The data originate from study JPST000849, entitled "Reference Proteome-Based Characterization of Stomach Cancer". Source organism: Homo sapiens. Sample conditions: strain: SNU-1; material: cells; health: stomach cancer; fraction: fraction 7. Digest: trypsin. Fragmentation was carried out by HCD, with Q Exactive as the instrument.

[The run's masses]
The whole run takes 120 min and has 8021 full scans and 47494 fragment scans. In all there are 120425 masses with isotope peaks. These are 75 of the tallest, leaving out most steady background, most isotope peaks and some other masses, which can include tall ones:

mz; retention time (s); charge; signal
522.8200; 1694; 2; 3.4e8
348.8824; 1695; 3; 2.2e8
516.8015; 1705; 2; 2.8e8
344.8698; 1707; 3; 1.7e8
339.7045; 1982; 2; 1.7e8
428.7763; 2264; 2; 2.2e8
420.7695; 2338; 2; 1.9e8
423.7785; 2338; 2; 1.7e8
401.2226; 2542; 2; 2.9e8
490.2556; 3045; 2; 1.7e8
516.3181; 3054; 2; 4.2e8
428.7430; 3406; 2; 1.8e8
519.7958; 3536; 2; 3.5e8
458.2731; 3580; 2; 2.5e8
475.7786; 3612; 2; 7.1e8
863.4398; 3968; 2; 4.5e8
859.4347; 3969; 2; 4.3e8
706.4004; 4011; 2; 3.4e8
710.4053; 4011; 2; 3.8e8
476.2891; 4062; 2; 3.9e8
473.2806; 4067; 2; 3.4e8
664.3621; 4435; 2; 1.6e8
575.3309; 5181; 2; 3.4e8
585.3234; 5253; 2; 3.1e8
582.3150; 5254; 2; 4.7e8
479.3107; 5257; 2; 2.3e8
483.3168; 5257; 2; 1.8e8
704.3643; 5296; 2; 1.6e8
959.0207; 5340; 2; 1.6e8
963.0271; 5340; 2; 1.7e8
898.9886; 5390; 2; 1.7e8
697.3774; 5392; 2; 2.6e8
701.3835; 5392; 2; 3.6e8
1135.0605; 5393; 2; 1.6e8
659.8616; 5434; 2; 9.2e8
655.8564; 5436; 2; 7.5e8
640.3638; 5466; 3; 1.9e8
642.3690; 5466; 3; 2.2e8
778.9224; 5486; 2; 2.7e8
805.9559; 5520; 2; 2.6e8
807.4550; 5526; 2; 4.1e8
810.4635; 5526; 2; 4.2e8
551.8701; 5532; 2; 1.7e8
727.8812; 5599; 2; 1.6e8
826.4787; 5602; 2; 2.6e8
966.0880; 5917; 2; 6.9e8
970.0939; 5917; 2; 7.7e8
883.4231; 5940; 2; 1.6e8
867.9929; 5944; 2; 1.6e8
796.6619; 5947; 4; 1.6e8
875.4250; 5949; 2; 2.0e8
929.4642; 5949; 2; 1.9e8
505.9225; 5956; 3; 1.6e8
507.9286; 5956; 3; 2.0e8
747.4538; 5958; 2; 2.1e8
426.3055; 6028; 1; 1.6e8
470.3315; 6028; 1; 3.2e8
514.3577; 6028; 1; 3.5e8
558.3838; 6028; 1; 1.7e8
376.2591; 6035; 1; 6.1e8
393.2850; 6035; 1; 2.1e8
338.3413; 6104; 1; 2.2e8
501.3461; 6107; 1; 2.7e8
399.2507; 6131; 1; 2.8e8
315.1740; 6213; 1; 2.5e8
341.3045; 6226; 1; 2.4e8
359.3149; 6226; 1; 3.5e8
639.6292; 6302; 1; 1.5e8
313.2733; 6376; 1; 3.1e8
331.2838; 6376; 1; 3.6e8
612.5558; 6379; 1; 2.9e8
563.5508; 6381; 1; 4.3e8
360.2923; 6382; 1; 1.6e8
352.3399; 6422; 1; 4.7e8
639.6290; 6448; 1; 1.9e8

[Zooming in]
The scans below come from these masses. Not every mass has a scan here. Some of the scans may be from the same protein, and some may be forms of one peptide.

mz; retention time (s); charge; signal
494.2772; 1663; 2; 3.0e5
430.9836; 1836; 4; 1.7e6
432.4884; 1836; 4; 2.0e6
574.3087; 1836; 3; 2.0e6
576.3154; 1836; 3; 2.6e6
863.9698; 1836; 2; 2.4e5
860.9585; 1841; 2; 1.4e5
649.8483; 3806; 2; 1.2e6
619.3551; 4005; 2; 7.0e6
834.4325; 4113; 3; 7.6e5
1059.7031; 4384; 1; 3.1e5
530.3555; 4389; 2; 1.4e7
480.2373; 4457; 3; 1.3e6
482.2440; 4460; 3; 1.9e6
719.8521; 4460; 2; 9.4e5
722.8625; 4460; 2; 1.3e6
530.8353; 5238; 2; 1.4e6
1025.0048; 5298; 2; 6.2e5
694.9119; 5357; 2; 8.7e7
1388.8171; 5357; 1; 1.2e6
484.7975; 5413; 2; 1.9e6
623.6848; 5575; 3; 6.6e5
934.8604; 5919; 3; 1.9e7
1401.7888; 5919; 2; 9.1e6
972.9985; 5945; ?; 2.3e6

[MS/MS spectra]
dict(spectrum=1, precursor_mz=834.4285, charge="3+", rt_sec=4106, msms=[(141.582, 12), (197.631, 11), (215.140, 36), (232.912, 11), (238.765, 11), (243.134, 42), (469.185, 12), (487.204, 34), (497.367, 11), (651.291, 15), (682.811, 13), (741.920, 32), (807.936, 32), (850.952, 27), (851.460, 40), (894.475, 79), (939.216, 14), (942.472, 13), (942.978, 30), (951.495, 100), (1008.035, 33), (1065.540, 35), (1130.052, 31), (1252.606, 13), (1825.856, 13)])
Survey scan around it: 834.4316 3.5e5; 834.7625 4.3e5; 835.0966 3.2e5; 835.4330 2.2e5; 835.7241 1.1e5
Rank 1: LEEDINSSMTNSTAASR(+6)PPVTLR(+6)
Confidence: very likely
Close rivals: nothing close
Ions assigned:
* 215.140 = a_2
* 243.134 = b_2
* 469.185 = b_4-18
* 487.204 = b_4
* 741.920 = y_14^2
* 850.952 = y_16^2
* 851.460 = y_16^2 isotope
* 894.475 = y_17^2
* 942.978 = y_18-17^2
* 951.495 = y_18^2
* 1008.035 = y_19^2
* 1065.540 = y_20^2

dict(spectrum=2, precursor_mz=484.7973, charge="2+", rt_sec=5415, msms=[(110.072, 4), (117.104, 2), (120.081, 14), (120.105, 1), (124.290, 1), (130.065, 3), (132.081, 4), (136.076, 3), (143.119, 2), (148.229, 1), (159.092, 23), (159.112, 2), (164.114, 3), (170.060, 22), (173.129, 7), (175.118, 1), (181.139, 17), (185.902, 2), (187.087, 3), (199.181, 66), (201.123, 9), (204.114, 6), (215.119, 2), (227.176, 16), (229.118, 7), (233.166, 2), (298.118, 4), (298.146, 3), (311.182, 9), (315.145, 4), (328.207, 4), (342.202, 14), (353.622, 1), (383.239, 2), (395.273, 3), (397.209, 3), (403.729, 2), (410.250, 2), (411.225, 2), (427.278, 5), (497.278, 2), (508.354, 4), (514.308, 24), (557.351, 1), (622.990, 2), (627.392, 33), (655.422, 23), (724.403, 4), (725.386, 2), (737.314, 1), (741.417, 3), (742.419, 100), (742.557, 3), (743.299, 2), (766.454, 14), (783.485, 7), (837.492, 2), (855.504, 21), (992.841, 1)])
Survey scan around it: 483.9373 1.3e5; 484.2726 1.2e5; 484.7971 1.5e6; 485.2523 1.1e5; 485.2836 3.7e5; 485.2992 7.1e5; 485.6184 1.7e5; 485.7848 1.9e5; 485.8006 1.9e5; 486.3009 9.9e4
Rank 1: LLDLSVFR(+6)
Confidence: near certain
Close rivals: nothing close
Ions assigned:
* 120.081 = imm F
* 164.114 = y_1-17
* 173.129 = int. LS-28
* 181.139 = y_1
* 199.181 = a_2
* 201.123 = int. LS
* 227.176 = b_2
* 229.118 = int. LD
* 311.182 = y_2-17
* 328.207 = y_2
* 342.202 = b_3
* 410.250 = y_3-17
* 427.278 = y_3
* 497.278 = y_4-17
* 514.308 = y_4
* 627.392 = y_5
* 724.403 = y_6-18
* 725.386 = y_6-17
* 742.419 = y_6
* 837.492 = y_7-18
* 855.504 = y_7

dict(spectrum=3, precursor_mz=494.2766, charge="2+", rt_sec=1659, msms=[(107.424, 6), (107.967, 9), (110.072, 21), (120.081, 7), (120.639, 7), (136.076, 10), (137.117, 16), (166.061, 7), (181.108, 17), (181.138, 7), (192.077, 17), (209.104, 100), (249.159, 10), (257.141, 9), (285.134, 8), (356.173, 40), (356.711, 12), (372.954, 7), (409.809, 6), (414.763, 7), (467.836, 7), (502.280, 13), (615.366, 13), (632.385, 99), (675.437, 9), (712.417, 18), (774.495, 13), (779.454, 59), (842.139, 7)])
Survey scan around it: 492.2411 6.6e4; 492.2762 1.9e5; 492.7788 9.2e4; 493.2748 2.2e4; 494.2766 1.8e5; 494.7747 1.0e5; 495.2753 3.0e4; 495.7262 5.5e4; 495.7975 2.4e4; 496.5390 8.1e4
Rank 1: AHFPGPVTR(+6)
Confidence: toss-up
Close rivals: nothing close
Ions assigned:
* 110.072 = imm H
* 120.081 = imm F
* 181.108 = a_2
* 181.138 = y_1
* 209.104 = b_2
* 257.141 = int. HF-28
* 285.134 = int. HF
* 356.173 = b_3
* 632.385 = y_6
* 779.454 = y_7

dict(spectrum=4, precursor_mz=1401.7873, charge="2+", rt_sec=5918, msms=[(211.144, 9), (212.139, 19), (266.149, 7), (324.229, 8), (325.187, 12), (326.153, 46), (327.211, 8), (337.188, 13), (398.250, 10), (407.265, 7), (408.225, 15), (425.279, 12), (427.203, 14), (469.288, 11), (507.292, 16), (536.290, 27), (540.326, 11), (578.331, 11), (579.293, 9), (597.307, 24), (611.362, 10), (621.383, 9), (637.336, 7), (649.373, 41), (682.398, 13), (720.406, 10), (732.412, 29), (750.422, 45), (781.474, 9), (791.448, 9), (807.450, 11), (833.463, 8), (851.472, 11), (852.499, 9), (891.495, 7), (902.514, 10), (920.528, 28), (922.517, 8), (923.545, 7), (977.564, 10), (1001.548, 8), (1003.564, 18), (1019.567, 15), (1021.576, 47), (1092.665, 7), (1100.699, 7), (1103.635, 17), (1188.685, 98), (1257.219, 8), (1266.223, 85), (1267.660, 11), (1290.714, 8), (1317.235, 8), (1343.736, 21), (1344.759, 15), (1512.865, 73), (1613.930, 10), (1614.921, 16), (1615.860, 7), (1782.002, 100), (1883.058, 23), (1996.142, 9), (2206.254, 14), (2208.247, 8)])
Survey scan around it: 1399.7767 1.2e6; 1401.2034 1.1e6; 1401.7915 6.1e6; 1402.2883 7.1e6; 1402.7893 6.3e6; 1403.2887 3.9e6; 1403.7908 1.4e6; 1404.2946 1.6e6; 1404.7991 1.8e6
Rank 1: AVTPPMPLLTPATPGGLPPAAAVAAAAATAK(+8)
Confidence: near certain
Close rivals: nothing close
Ions assigned:
* 211.144 = int. PL
* 266.149 = int. PPA
* 324.229 = int. PLL
* 325.187 = int. PGGL
* 326.153 = int. PPM
* 327.211 = y_3
* 337.188 = int. PPAA
* 398.250 = y_4
* 408.225 = int. PPAAA
* 425.279 = int. PLLT
* 427.203 = int. TPPM
* 469.288 = y_5
* 507.292 = int. PPAAAV
* 536.290 = int. PPMPL
* 540.326 = y_6
* 579.293 = b_6-18
* 597.307 = b_6
* 611.362 = y_7
* 649.373 = int. PPMPLL
* 682.398 = y_8
* 781.474 = y_9
* 807.450 = b_8
* 852.499 = y_10
* 891.495 = y_21^2
* 902.514 = b_9-18
* 920.528 = b_9
* 923.545 = y_11
* 977.564 = y_12-17
* 1003.564 = b_10-18
* 1021.576 = b_10
* 1103.635 = y_25^2
* 1188.685 = y_14
* 1257.219 = y_28-18^2
* 1266.223 = y_28^2
* 1290.714 = b_13
* 1512.865 = y_18
* 1613.930 = y_19
* 1614.921 = b_17
* 1782.002 = y_21
* 1883.058 = y_22
* 1996.142 = y_23
* 2206.254 = y_25

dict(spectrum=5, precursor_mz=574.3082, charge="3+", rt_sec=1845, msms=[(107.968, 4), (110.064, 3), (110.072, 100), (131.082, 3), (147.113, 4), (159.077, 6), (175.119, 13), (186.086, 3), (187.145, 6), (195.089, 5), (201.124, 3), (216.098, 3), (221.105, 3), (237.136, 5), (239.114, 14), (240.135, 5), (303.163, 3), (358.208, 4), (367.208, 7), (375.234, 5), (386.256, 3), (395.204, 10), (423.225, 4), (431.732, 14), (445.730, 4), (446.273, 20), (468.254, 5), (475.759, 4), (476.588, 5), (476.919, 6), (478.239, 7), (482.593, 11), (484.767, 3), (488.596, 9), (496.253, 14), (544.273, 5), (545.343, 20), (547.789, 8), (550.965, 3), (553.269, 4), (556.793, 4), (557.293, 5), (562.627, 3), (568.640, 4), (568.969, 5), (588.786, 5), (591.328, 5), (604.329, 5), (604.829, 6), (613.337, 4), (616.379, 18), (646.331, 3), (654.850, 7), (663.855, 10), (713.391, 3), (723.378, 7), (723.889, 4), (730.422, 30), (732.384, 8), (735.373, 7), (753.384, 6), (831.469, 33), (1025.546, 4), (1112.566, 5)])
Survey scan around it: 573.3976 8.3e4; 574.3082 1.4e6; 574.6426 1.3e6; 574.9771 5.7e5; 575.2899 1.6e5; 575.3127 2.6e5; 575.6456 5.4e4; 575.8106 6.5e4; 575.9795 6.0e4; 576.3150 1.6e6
Rank 1: ASVHTLSGHTNAVATVR
Confidence: near certain
Close rivals: nothing close
Ions assigned:
* 110.072 = imm H
* 131.082 = a_2
* 159.077 = b_2
* 175.119 = y_1
* 186.086 = int. NA
* 195.089 = int. GH
* 201.124 = int. LS
* 216.098 = int. TN
* 221.105 = int. HT-18
* 237.136 = int. VH
* 239.114 = int. HT
* 240.135 = b_3-18
* 358.208 = y_3-17
* 367.208 = a_4
* 375.234 = y_3
* 395.204 = b_4
* 445.730 = b_9^2
* 446.273 = y_4
* 468.254 = a_5
* 475.759 = y_9-18^2
* 478.239 = b_5-18
* 484.767 = y_9^2
* 488.596 = y_14^3
* 496.253 = b_5
* 544.273 = b_11-18^2
* 545.343 = y_5
* 547.789 = y_11-18^2
* 553.269 = b_11^2
* 556.793 = y_11^2
* 557.293 = y_11^2 isotope
* 568.640 = parent-17^3
* 588.786 = b_12^2
* 591.328 = b_6-18
* 604.329 = y_12-18^2
* 604.829 = y_12-17^2
* 613.337 = y_12^2
* 616.379 = y_6
* 654.850 = y_13-18^2
* 663.855 = y_13^2
* 713.391 = y_7-17
* 723.378 = y_14-18^2
* 723.889 = y_14-17^2
* 730.422 = y_7
* 732.384 = y_14^2
* 735.373 = b_8-18
* 753.384 = b_8
* 831.469 = y_8
* 1025.546 = y_10
* 1112.566 = y_11

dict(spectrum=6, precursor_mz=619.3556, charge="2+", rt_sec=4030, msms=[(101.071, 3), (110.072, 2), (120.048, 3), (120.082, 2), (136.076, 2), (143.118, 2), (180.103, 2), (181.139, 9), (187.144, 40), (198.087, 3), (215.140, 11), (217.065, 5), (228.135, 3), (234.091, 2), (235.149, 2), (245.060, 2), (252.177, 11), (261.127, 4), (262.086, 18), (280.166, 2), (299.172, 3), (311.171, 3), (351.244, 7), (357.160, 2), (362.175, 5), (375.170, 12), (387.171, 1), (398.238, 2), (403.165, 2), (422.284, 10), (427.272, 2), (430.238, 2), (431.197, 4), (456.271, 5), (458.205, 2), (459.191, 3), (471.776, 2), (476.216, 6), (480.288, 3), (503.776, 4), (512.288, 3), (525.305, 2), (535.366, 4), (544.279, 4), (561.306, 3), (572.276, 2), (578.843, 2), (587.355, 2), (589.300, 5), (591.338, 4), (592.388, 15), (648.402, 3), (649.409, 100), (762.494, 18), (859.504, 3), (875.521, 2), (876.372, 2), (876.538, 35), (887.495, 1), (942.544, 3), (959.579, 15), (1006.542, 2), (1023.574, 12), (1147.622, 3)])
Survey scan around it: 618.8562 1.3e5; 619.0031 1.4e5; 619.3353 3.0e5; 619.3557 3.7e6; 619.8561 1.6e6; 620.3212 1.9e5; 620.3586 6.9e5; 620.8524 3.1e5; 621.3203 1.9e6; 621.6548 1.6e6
Rank 1: TLM(ox)NLGGLAVAR(+6)
Confidence: near certain
Close rivals: nothing close
Ions assigned:
* 181.139 = y_1
* 187.144 = a_2
* 215.140 = b_2
* 228.135 = int. NL
* 234.091 = int. M(ox)N-28
* 235.149 = y_2-17
* 252.177 = y_2
* 261.127 = int. LM(ox)
* 262.086 = int. M(ox)N
* 299.172 = int. GGLA
* 351.244 = y_3
* 362.175 = b_3
* 375.170 = int. LM(ox)N
* 422.284 = y_4
* 458.205 = b_4-18
* 459.191 = b_4-17
* 476.216 = b_4
* 480.288 = y_10-64^2
* 503.776 = y_10-17^2
* 512.288 = y_10^2
* 525.305 = b_5-64
* 535.366 = y_5
* 561.306 = a_5
* 572.276 = b_5-17
* 587.355 = parent-64^2
* 589.300 = b_5
* 592.388 = y_6
* 649.409 = y_7
* 762.494 = y_8
* 859.504 = y_9-17
* 876.538 = y_9
* 959.579 = y_10-64
* 1006.542 = y_10-17
* 1023.574 = y_10

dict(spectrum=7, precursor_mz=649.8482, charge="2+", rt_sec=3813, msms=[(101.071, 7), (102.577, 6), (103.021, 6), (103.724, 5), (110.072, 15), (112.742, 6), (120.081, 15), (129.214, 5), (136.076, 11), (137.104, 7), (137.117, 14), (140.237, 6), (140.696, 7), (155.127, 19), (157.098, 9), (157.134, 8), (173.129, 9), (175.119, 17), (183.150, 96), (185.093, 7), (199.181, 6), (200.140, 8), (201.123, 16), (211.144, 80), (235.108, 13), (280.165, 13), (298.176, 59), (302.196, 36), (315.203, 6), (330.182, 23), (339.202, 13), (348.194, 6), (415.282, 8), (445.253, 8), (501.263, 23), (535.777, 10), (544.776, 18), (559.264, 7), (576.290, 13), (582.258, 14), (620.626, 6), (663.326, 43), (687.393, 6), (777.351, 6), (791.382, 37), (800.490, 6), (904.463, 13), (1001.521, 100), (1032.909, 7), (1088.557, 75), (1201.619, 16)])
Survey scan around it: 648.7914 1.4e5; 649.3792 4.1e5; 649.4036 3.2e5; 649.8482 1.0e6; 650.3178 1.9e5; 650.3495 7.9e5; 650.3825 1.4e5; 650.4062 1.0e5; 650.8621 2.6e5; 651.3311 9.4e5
Rank 1: PLSPLQSMAAQR
Confidence: near certain
Close rivals: nothing close
Ions assigned:
* 101.071 = imm Q
* 157.098 = int. SP-28
* 173.129 = int. LS-28
* 175.119 = y_1
* 183.150 = a_2
* 185.093 = int. SP
* 201.123 = int. LS
* 211.144 = b_2
* 280.165 = b_3-18
* 298.176 = b_3
* 339.202 = int. PLQ
* 445.253 = y_4
* 501.263 = y_9^2
* 535.777 = y_10-18^2
* 544.776 = y_10^2
* 559.264 = y_5-17
* 576.290 = y_5
* 663.326 = y_6
* 791.382 = y_7
* 904.463 = y_8
* 1001.521 = y_9
* 1088.557 = y_10
* 1201.619 = y_11

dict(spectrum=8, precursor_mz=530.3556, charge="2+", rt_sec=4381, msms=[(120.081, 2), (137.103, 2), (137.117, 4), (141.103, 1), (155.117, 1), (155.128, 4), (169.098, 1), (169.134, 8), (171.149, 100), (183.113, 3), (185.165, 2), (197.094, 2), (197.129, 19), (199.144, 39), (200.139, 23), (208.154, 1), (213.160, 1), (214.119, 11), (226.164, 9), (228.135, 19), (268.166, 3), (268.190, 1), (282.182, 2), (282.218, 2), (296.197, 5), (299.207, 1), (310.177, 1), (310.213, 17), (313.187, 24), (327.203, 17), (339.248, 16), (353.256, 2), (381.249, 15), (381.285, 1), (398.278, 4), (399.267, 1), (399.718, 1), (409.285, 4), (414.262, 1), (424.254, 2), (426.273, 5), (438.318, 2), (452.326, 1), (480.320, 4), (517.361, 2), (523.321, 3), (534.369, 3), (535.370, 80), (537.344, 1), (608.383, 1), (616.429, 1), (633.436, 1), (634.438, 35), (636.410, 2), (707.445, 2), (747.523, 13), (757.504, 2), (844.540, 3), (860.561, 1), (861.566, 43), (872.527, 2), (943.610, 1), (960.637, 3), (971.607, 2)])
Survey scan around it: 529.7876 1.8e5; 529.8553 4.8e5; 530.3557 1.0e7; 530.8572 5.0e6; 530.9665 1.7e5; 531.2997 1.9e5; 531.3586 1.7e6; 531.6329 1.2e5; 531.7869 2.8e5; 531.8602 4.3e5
Rank 1: VVNIVPVIAK(+8)
Confidence: near certain
Close rivals: nothing close
Ions assigned:
* 137.117 = y_1-18
* 155.128 = y_1
* 169.134 = int. VP-28
* 171.149 = a_2
* 185.165 = int. IV-28
* 197.129 = int. VP
* 199.144 = b_2
* 200.139 = int. NI-28
* 208.154 = y_2-18
* 213.160 = int. IV
* 214.119 = int. VN
* 226.164 = y_2
* 228.135 = int. NI
* 268.190 = y_5^2
* 296.197 = int. VPV
* 310.213 = int. IVP
* 313.187 = b_3
* 327.203 = int. VNI
* 339.248 = y_3
* 381.249 = int. PVIA
* 398.278 = a_4
* 409.285 = int. IVPV
* 424.254 = int. NIVP
* 426.273 = b_4
* 438.318 = y_4
* 535.370 = y_5
* 634.438 = y_6
* 747.523 = y_7
* 844.540 = y_8-17
* 861.566 = y_8
* 943.610 = y_9-17
* 960.637 = y_9

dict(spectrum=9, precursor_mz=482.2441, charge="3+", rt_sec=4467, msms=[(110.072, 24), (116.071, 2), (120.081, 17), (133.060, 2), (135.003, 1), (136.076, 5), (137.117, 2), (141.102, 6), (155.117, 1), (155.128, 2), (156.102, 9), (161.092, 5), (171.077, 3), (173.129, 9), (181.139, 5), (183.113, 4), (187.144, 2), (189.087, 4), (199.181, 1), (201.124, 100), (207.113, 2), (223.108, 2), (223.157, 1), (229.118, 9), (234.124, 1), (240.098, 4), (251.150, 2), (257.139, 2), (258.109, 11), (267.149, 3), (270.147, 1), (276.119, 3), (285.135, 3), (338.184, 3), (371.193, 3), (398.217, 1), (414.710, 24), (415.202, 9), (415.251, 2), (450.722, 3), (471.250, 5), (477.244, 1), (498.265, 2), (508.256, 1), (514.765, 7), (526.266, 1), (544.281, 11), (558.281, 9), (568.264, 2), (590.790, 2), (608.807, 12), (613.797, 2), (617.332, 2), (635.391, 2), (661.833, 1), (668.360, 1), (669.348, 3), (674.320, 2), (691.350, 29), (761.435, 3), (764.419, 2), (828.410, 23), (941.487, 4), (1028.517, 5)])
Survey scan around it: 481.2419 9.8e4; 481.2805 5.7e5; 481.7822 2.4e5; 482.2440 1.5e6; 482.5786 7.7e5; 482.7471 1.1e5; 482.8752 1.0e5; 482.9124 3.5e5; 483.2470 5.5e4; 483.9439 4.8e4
Rank 1: DITSSIHFEAYR(+6)
Confidence: near certain
Close rivals: nothing close
Ions assigned:
* 110.072 = imm H
* 120.081 = imm F
* 136.076 = imm Y
* 161.092 = int. TS-28
* 171.077 = int. TS-18
* 181.139 = y_1
* 189.087 = int. TS
* 201.124 = a_2
* 223.157 = int. IH-28
* 229.118 = b_2
* 251.150 = int. IH
* 257.139 = int. HF-28
* 258.109 = int. TSS-18
* 276.119 = int. TSS
* 285.135 = int. HF
* 338.184 = int. SIH
* 398.217 = y_3-17
* 414.710 = y_6^2
* 471.250 = y_7^2
* 514.765 = y_8^2
* 526.266 = y_4-18
* 544.281 = y_4
* 558.281 = y_9^2
* 608.807 = y_10^2
* 674.320 = y_5-17
* 691.350 = y_5
* 828.410 = y_6
* 941.487 = y_7
* 1028.517 = y_8

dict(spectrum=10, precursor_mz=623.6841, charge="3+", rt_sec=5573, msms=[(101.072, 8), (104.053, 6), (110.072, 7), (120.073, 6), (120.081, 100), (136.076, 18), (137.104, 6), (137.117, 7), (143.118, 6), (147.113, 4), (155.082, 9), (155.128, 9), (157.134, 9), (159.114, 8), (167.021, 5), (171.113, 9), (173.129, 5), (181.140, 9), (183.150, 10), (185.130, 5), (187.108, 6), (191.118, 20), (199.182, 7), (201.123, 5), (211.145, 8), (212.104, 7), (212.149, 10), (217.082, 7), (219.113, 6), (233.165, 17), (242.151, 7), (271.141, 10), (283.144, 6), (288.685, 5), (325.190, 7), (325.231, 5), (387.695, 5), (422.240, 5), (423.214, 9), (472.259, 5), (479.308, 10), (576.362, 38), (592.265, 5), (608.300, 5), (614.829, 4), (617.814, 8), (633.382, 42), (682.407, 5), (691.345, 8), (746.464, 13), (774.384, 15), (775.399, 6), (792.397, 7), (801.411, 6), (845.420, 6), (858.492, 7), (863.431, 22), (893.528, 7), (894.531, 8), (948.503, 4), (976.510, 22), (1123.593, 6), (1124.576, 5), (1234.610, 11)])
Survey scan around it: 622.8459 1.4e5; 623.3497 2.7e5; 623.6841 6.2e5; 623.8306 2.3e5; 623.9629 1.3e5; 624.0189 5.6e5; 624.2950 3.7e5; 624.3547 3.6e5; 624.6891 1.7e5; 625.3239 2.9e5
Rank 1: PPPQGDVTALFLGPPGLGK(+8)
Confidence: near certain
Close rivals: nothing close
Ions assigned:
* 101.072 = imm Q
* 120.081 = imm F
* 137.117 = y_1-18
* 143.118 = int. LG-28
* 155.082 = int. GP
* 155.128 = y_1
* 157.134 = int. AL-28
* 171.113 = int. LG
* 173.129 = int. VT-28
* 185.130 = int. AL
* 201.123 = int. VT
* 212.149 = y_2
* 288.685 = y_6^2
* 325.190 = int. PGLG
* 325.231 = y_3
* 422.240 = int. PPGLG
* 479.308 = y_5
* 576.362 = y_6
* 592.265 = b_6
* 633.382 = y_7
* 691.345 = b_7
* 746.464 = y_8
* 774.384 = b_8-18
* 792.397 = b_8
* 845.420 = b_9-18
* 863.431 = b_9
* 893.528 = y_9
* 894.531 = y_9 isotope
* 976.510 = b_10
* 1123.593 = b_11

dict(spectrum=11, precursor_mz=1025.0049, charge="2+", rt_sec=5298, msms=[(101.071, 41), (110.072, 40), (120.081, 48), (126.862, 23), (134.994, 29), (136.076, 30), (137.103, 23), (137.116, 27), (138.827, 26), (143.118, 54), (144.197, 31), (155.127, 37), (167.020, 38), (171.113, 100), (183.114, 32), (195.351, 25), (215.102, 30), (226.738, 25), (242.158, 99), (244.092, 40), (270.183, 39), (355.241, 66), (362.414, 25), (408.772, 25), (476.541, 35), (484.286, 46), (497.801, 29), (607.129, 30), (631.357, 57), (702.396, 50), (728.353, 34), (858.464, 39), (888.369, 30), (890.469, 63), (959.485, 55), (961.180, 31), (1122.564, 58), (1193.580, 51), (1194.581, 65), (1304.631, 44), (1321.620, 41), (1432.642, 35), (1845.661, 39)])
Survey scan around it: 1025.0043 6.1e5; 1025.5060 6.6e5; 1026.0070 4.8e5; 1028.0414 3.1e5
Rank 1: GIVDQSQQAYQEAFEISK(+8)
Confidence: near certain
Close rivals: nothing close
Ions assigned:
* 101.071 = imm Q
* 120.081 = imm F
* 136.076 = imm Y
* 137.116 = y_1-18
* 143.118 = a_2
* 155.127 = y_1
* 171.113 = b_2
* 215.102 = int. VD
* 242.158 = y_2
* 244.092 = int. DQ
* 270.183 = b_3
* 355.241 = y_3
* 484.286 = y_4
* 631.357 = y_5
* 702.396 = y_6
* 728.353 = b_7
* 959.485 = y_8
* 1122.564 = y_9
* 1193.580 = y_10
* 1194.581 = y_10 isotope
* 1304.631 = y_11-17

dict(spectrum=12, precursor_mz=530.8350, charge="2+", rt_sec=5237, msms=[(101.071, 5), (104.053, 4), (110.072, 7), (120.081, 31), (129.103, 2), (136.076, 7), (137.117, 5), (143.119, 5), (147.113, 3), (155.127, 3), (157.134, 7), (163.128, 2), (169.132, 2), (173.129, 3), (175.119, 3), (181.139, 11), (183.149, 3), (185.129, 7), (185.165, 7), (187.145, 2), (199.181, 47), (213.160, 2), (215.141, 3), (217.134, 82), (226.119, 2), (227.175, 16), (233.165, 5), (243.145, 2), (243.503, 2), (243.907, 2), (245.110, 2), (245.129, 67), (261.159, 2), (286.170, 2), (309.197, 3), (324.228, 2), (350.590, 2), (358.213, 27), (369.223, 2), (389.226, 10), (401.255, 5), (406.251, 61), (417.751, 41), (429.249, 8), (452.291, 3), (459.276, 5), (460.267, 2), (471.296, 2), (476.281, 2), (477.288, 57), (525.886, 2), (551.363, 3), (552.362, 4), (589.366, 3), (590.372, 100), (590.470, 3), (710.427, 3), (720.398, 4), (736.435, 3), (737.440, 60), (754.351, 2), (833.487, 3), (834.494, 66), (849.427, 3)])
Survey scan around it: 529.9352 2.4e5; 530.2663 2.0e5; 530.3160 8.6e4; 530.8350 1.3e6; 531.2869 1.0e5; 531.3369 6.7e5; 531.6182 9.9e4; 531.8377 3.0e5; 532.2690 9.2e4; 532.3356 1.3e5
Rank 1: LLPFLAPGAR(+6)
Confidence: near certain
Close rivals: nothing close
Ions assigned:
* 120.081 = imm F
* 157.134 = int. LA-28
* 163.128 = y_1-18
* 181.139 = y_1
* 185.129 = int. LA
* 199.181 = a_2
* 217.134 = int. PF-28
* 226.119 = int. APG
* 227.175 = b_2
* 233.165 = int. FL-28
* 245.129 = int. PF
* 261.159 = int. FL
* 309.197 = y_3
* 324.228 = b_3
* 358.213 = int. LPF
* 369.223 = y_7^2
* 389.226 = y_4-17
* 406.251 = y_4
* 417.751 = y_8^2
* 429.249 = int. PFLA
* 471.296 = b_4
* 477.288 = y_5
* 590.372 = y_6
* 737.440 = y_7
* 834.494 = y_8

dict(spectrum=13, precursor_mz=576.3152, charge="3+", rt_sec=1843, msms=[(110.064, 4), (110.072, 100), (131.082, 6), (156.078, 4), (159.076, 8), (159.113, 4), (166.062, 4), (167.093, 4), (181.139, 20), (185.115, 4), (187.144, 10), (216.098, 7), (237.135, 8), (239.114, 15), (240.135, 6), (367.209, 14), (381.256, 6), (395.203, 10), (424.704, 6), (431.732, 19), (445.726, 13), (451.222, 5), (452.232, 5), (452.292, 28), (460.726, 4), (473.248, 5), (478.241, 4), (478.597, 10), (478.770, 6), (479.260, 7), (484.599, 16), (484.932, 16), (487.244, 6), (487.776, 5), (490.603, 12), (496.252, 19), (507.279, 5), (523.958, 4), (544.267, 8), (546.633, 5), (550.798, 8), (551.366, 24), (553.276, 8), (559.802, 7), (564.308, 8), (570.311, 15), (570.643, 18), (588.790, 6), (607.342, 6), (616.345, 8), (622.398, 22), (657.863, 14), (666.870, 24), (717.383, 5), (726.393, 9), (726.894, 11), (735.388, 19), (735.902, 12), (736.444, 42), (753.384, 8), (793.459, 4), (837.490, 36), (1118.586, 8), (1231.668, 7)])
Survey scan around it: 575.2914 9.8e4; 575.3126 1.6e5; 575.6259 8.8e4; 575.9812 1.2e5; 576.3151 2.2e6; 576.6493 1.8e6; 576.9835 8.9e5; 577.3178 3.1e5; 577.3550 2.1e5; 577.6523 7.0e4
Relative to scan 5, this peptide measures about 6.02 Da heavier. Shared peaks include scan 5's b_2, b_4, b_5, b_8, b_9^2, b_11^2 and b_12^2. Shifted by that mass: scan 5's y_1 to 181.139, y_3 to 381.256, y_4 to 452.292, y_5 to 551.366, y_6 to 622.398.
Rank 1: ASVHTLSGHTNAVATVR(+6)
Confidence: near certain
Close rivals: nothing close
Ions assigned:
* 110.072 = imm H
* 131.082 = a_2
* 159.076 = b_2
* 181.139 = y_1
* 216.098 = int. TN
* 237.135 = int. VH
* 239.114 = int. HT
* 240.135 = b_3-18
* 367.209 = a_4
* 381.256 = y_3
* 395.203 = b_4
* 445.726 = b_9^2
* 452.292 = y_4
* 478.241 = b_5-18
* 478.770 = y_9-18^2
* 479.260 = y_9-17^2
* 487.244 = b_10-18^2
* 487.776 = y_9^2
* 490.603 = y_14^3
* 496.252 = b_5
* 507.279 = y_10-18^2
* 544.267 = b_11-18^2
* 550.798 = y_11-18^2
* 551.366 = y_5
* 553.276 = b_11^2
* 559.802 = y_11^2
* 570.311 = parent-18^3
* 570.643 = parent-17^3
* 588.790 = b_12^2
* 607.342 = y_12-18^2
* 616.345 = y_12^2
* 622.398 = y_6
* 657.863 = y_13-18^2
* 666.870 = y_13^2
* 726.393 = y_14-18^2
* 726.894 = y_14-17^2
* 735.388 = y_14^2
* 736.444 = y_7
* 753.384 = b_8
* 837.490 = y_8
* 1118.586 = y_11
* 1231.668 = y_12

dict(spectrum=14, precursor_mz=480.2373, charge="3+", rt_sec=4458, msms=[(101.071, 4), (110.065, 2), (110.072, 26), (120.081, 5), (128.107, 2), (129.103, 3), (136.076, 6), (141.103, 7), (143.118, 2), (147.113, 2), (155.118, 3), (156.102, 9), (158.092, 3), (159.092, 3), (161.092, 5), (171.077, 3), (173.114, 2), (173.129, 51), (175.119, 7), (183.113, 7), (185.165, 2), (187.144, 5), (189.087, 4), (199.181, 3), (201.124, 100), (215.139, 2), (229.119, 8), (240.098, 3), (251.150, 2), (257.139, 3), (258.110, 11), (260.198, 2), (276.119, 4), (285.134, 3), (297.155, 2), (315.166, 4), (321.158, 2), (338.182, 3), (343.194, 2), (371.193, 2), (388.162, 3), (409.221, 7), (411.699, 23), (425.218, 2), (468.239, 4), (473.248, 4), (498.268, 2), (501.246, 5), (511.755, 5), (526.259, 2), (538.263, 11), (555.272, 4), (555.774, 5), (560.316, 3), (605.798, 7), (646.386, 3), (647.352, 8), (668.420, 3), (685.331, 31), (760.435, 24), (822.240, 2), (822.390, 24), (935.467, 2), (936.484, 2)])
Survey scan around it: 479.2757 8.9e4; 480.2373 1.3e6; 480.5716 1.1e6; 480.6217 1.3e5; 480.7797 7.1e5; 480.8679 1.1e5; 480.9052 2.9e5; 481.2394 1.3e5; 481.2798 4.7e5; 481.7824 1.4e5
Against scan 9, this peptide measures about 6.02 Da lighter. The peaks in common include that scan's b_2. Shifted by that mass, divided by the ion's charge: that scan's y_1 to 175.119, y_4 to 538.263, y_5 to 685.331, y_6 to 822.390, y_6^2 to 411.699.
Rank 1: DITSSIHFEAYR
Confidence: near certain
Close rivals: nothing close
Ions assigned:
* 110.072 = imm H
* 120.081 = imm F
* 136.076 = imm Y
* 158.092 = y_1-17
* 161.092 = int. TS-28
* 171.077 = int. TS-18
* 175.119 = y_1
* 187.144 = int. IT-28
* 189.087 = int. TS
* 201.124 = a_2
* 215.139 = int. IT
* 229.119 = b_2
* 251.150 = int. IH
* 257.139 = int. HF-28
* 258.110 = int. TSS-18
* 276.119 = int. TSS
* 285.134 = int. HF
* 321.158 = y_2-17
* 338.182 = y_2
* 409.221 = y_3
* 411.699 = y_6^2
* 425.218 = int. SSIH
* 468.239 = y_7^2
* 511.755 = y_8^2
* 538.263 = y_4
* 555.272 = y_9^2
* 555.774 = y_9^2 isotope
* 605.798 = y_10^2
* 685.331 = y_5
* 822.390 = y_6
* 935.467 = y_7

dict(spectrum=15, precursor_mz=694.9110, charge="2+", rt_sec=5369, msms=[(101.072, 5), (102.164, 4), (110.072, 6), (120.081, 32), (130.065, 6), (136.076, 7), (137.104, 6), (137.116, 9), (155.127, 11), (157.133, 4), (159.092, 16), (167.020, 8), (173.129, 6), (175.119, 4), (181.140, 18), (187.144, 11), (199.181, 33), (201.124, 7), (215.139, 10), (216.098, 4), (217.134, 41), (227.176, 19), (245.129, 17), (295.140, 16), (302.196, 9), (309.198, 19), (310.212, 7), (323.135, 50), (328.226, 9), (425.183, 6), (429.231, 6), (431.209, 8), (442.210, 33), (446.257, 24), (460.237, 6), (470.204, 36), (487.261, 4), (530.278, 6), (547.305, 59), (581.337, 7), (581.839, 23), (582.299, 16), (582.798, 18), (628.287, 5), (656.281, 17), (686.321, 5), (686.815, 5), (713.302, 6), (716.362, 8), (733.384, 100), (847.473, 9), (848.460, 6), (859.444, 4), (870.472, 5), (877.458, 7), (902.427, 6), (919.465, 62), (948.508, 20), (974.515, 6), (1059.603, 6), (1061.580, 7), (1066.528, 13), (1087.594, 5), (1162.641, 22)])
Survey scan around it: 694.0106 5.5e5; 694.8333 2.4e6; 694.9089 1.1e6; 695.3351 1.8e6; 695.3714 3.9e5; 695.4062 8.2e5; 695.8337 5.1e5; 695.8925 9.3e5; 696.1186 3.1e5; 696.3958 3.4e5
Rank 1: IITLTGPTNAIFK
Confidence: very likely
Close rivals: nothing close
Ions assigned:
* 120.081 = imm F
* 199.181 = a_2
* 227.176 = b_2
* 310.212 = b_3-18
* 328.226 = b_3
* 847.473 = y_8
* 948.508 = y_9
* 1061.580 = y_10
* 1162.641 = y_11

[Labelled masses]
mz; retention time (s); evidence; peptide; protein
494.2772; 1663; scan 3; AHFPGPVTR(+6) (uncertain); IRGQ, if the peptide is right
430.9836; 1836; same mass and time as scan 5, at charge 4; ASVHTLSGHTNAVATVR; PLRG1
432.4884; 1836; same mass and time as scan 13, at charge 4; ASVHTLSGHTNAVATVR(+6); PLRG1
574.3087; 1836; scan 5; ASVHTLSGHTNAVATVR; PLRG1
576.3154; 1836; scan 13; ASVHTLSGHTNAVATVR(+6); PLRG1
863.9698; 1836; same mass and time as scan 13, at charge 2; ASVHTLSGHTNAVATVR(+6); PLRG1
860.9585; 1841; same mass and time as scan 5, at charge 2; ASVHTLSGHTNAVATVR; PLRG1
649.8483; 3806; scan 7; PLSPLQSMAAQR; PUF60
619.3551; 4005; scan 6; TLM(ox)NLGGLAVAR(+6); TAGLN2
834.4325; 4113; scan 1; LEEDINSSMTNSTAASR(+6)PPVTLR(+6); PCBP1
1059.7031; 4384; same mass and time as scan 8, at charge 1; VVNIVPVIAK(+8); SEPTIN9
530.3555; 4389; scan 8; VVNIVPVIAK(+8); SEPTIN9
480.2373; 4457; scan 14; DITSSIHFEAYR; SEPTIN9
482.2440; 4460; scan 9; DITSSIHFEAYR(+6); SEPTIN9
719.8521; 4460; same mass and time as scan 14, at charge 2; DITSSIHFEAYR; SEPTIN9
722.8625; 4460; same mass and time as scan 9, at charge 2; DITSSIHFEAYR(+6); SEPTIN9
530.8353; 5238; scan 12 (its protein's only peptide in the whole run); LLPFLAPGAR(+6); HGH1 (rests on one peptide)
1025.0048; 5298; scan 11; GIVDQSQQAYQEAFEISK(+8); YWHAZ
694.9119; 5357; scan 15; IITLTGPTNAIFK; PCBP1
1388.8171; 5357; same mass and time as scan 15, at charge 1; IITLTGPTNAIFK; PCBP1
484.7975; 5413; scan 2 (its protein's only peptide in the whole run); LLDLSVFR(+6); SLC16A3 (rests on one peptide)
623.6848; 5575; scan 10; PPPQGDVTALFLGPPGLGK(+8); IRGQ
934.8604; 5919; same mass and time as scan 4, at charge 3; AVTPPMPLLTPATPGGLPPAAAVAAAAATAK(+8); PUF60
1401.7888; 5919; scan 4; AVTPPMPLLTPATPGGLPPAAAVAAAAATAK(+8); PUF60
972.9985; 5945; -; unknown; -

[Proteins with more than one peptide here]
- Scans 1 and 15: 2 peptides of Poly(rC)-binding protein 1 (PCBP1, Q15365). These scans cover residues 58-70 and 79-101 of its 356 residues.
- Scans 4 and 7: 2 peptides of Poly(U)-binding-splicing factor PUF60 (PUF60, Q9UHX1). These scans cover residues 110-121 and 302-332 of its 559 residues.
- Scans 8, 9 and 14: 2 peptides of Septin-9 (SEPTIN9, Q9UHD8). These scans cover residues 436-445 and 550-561 of its 586 residues.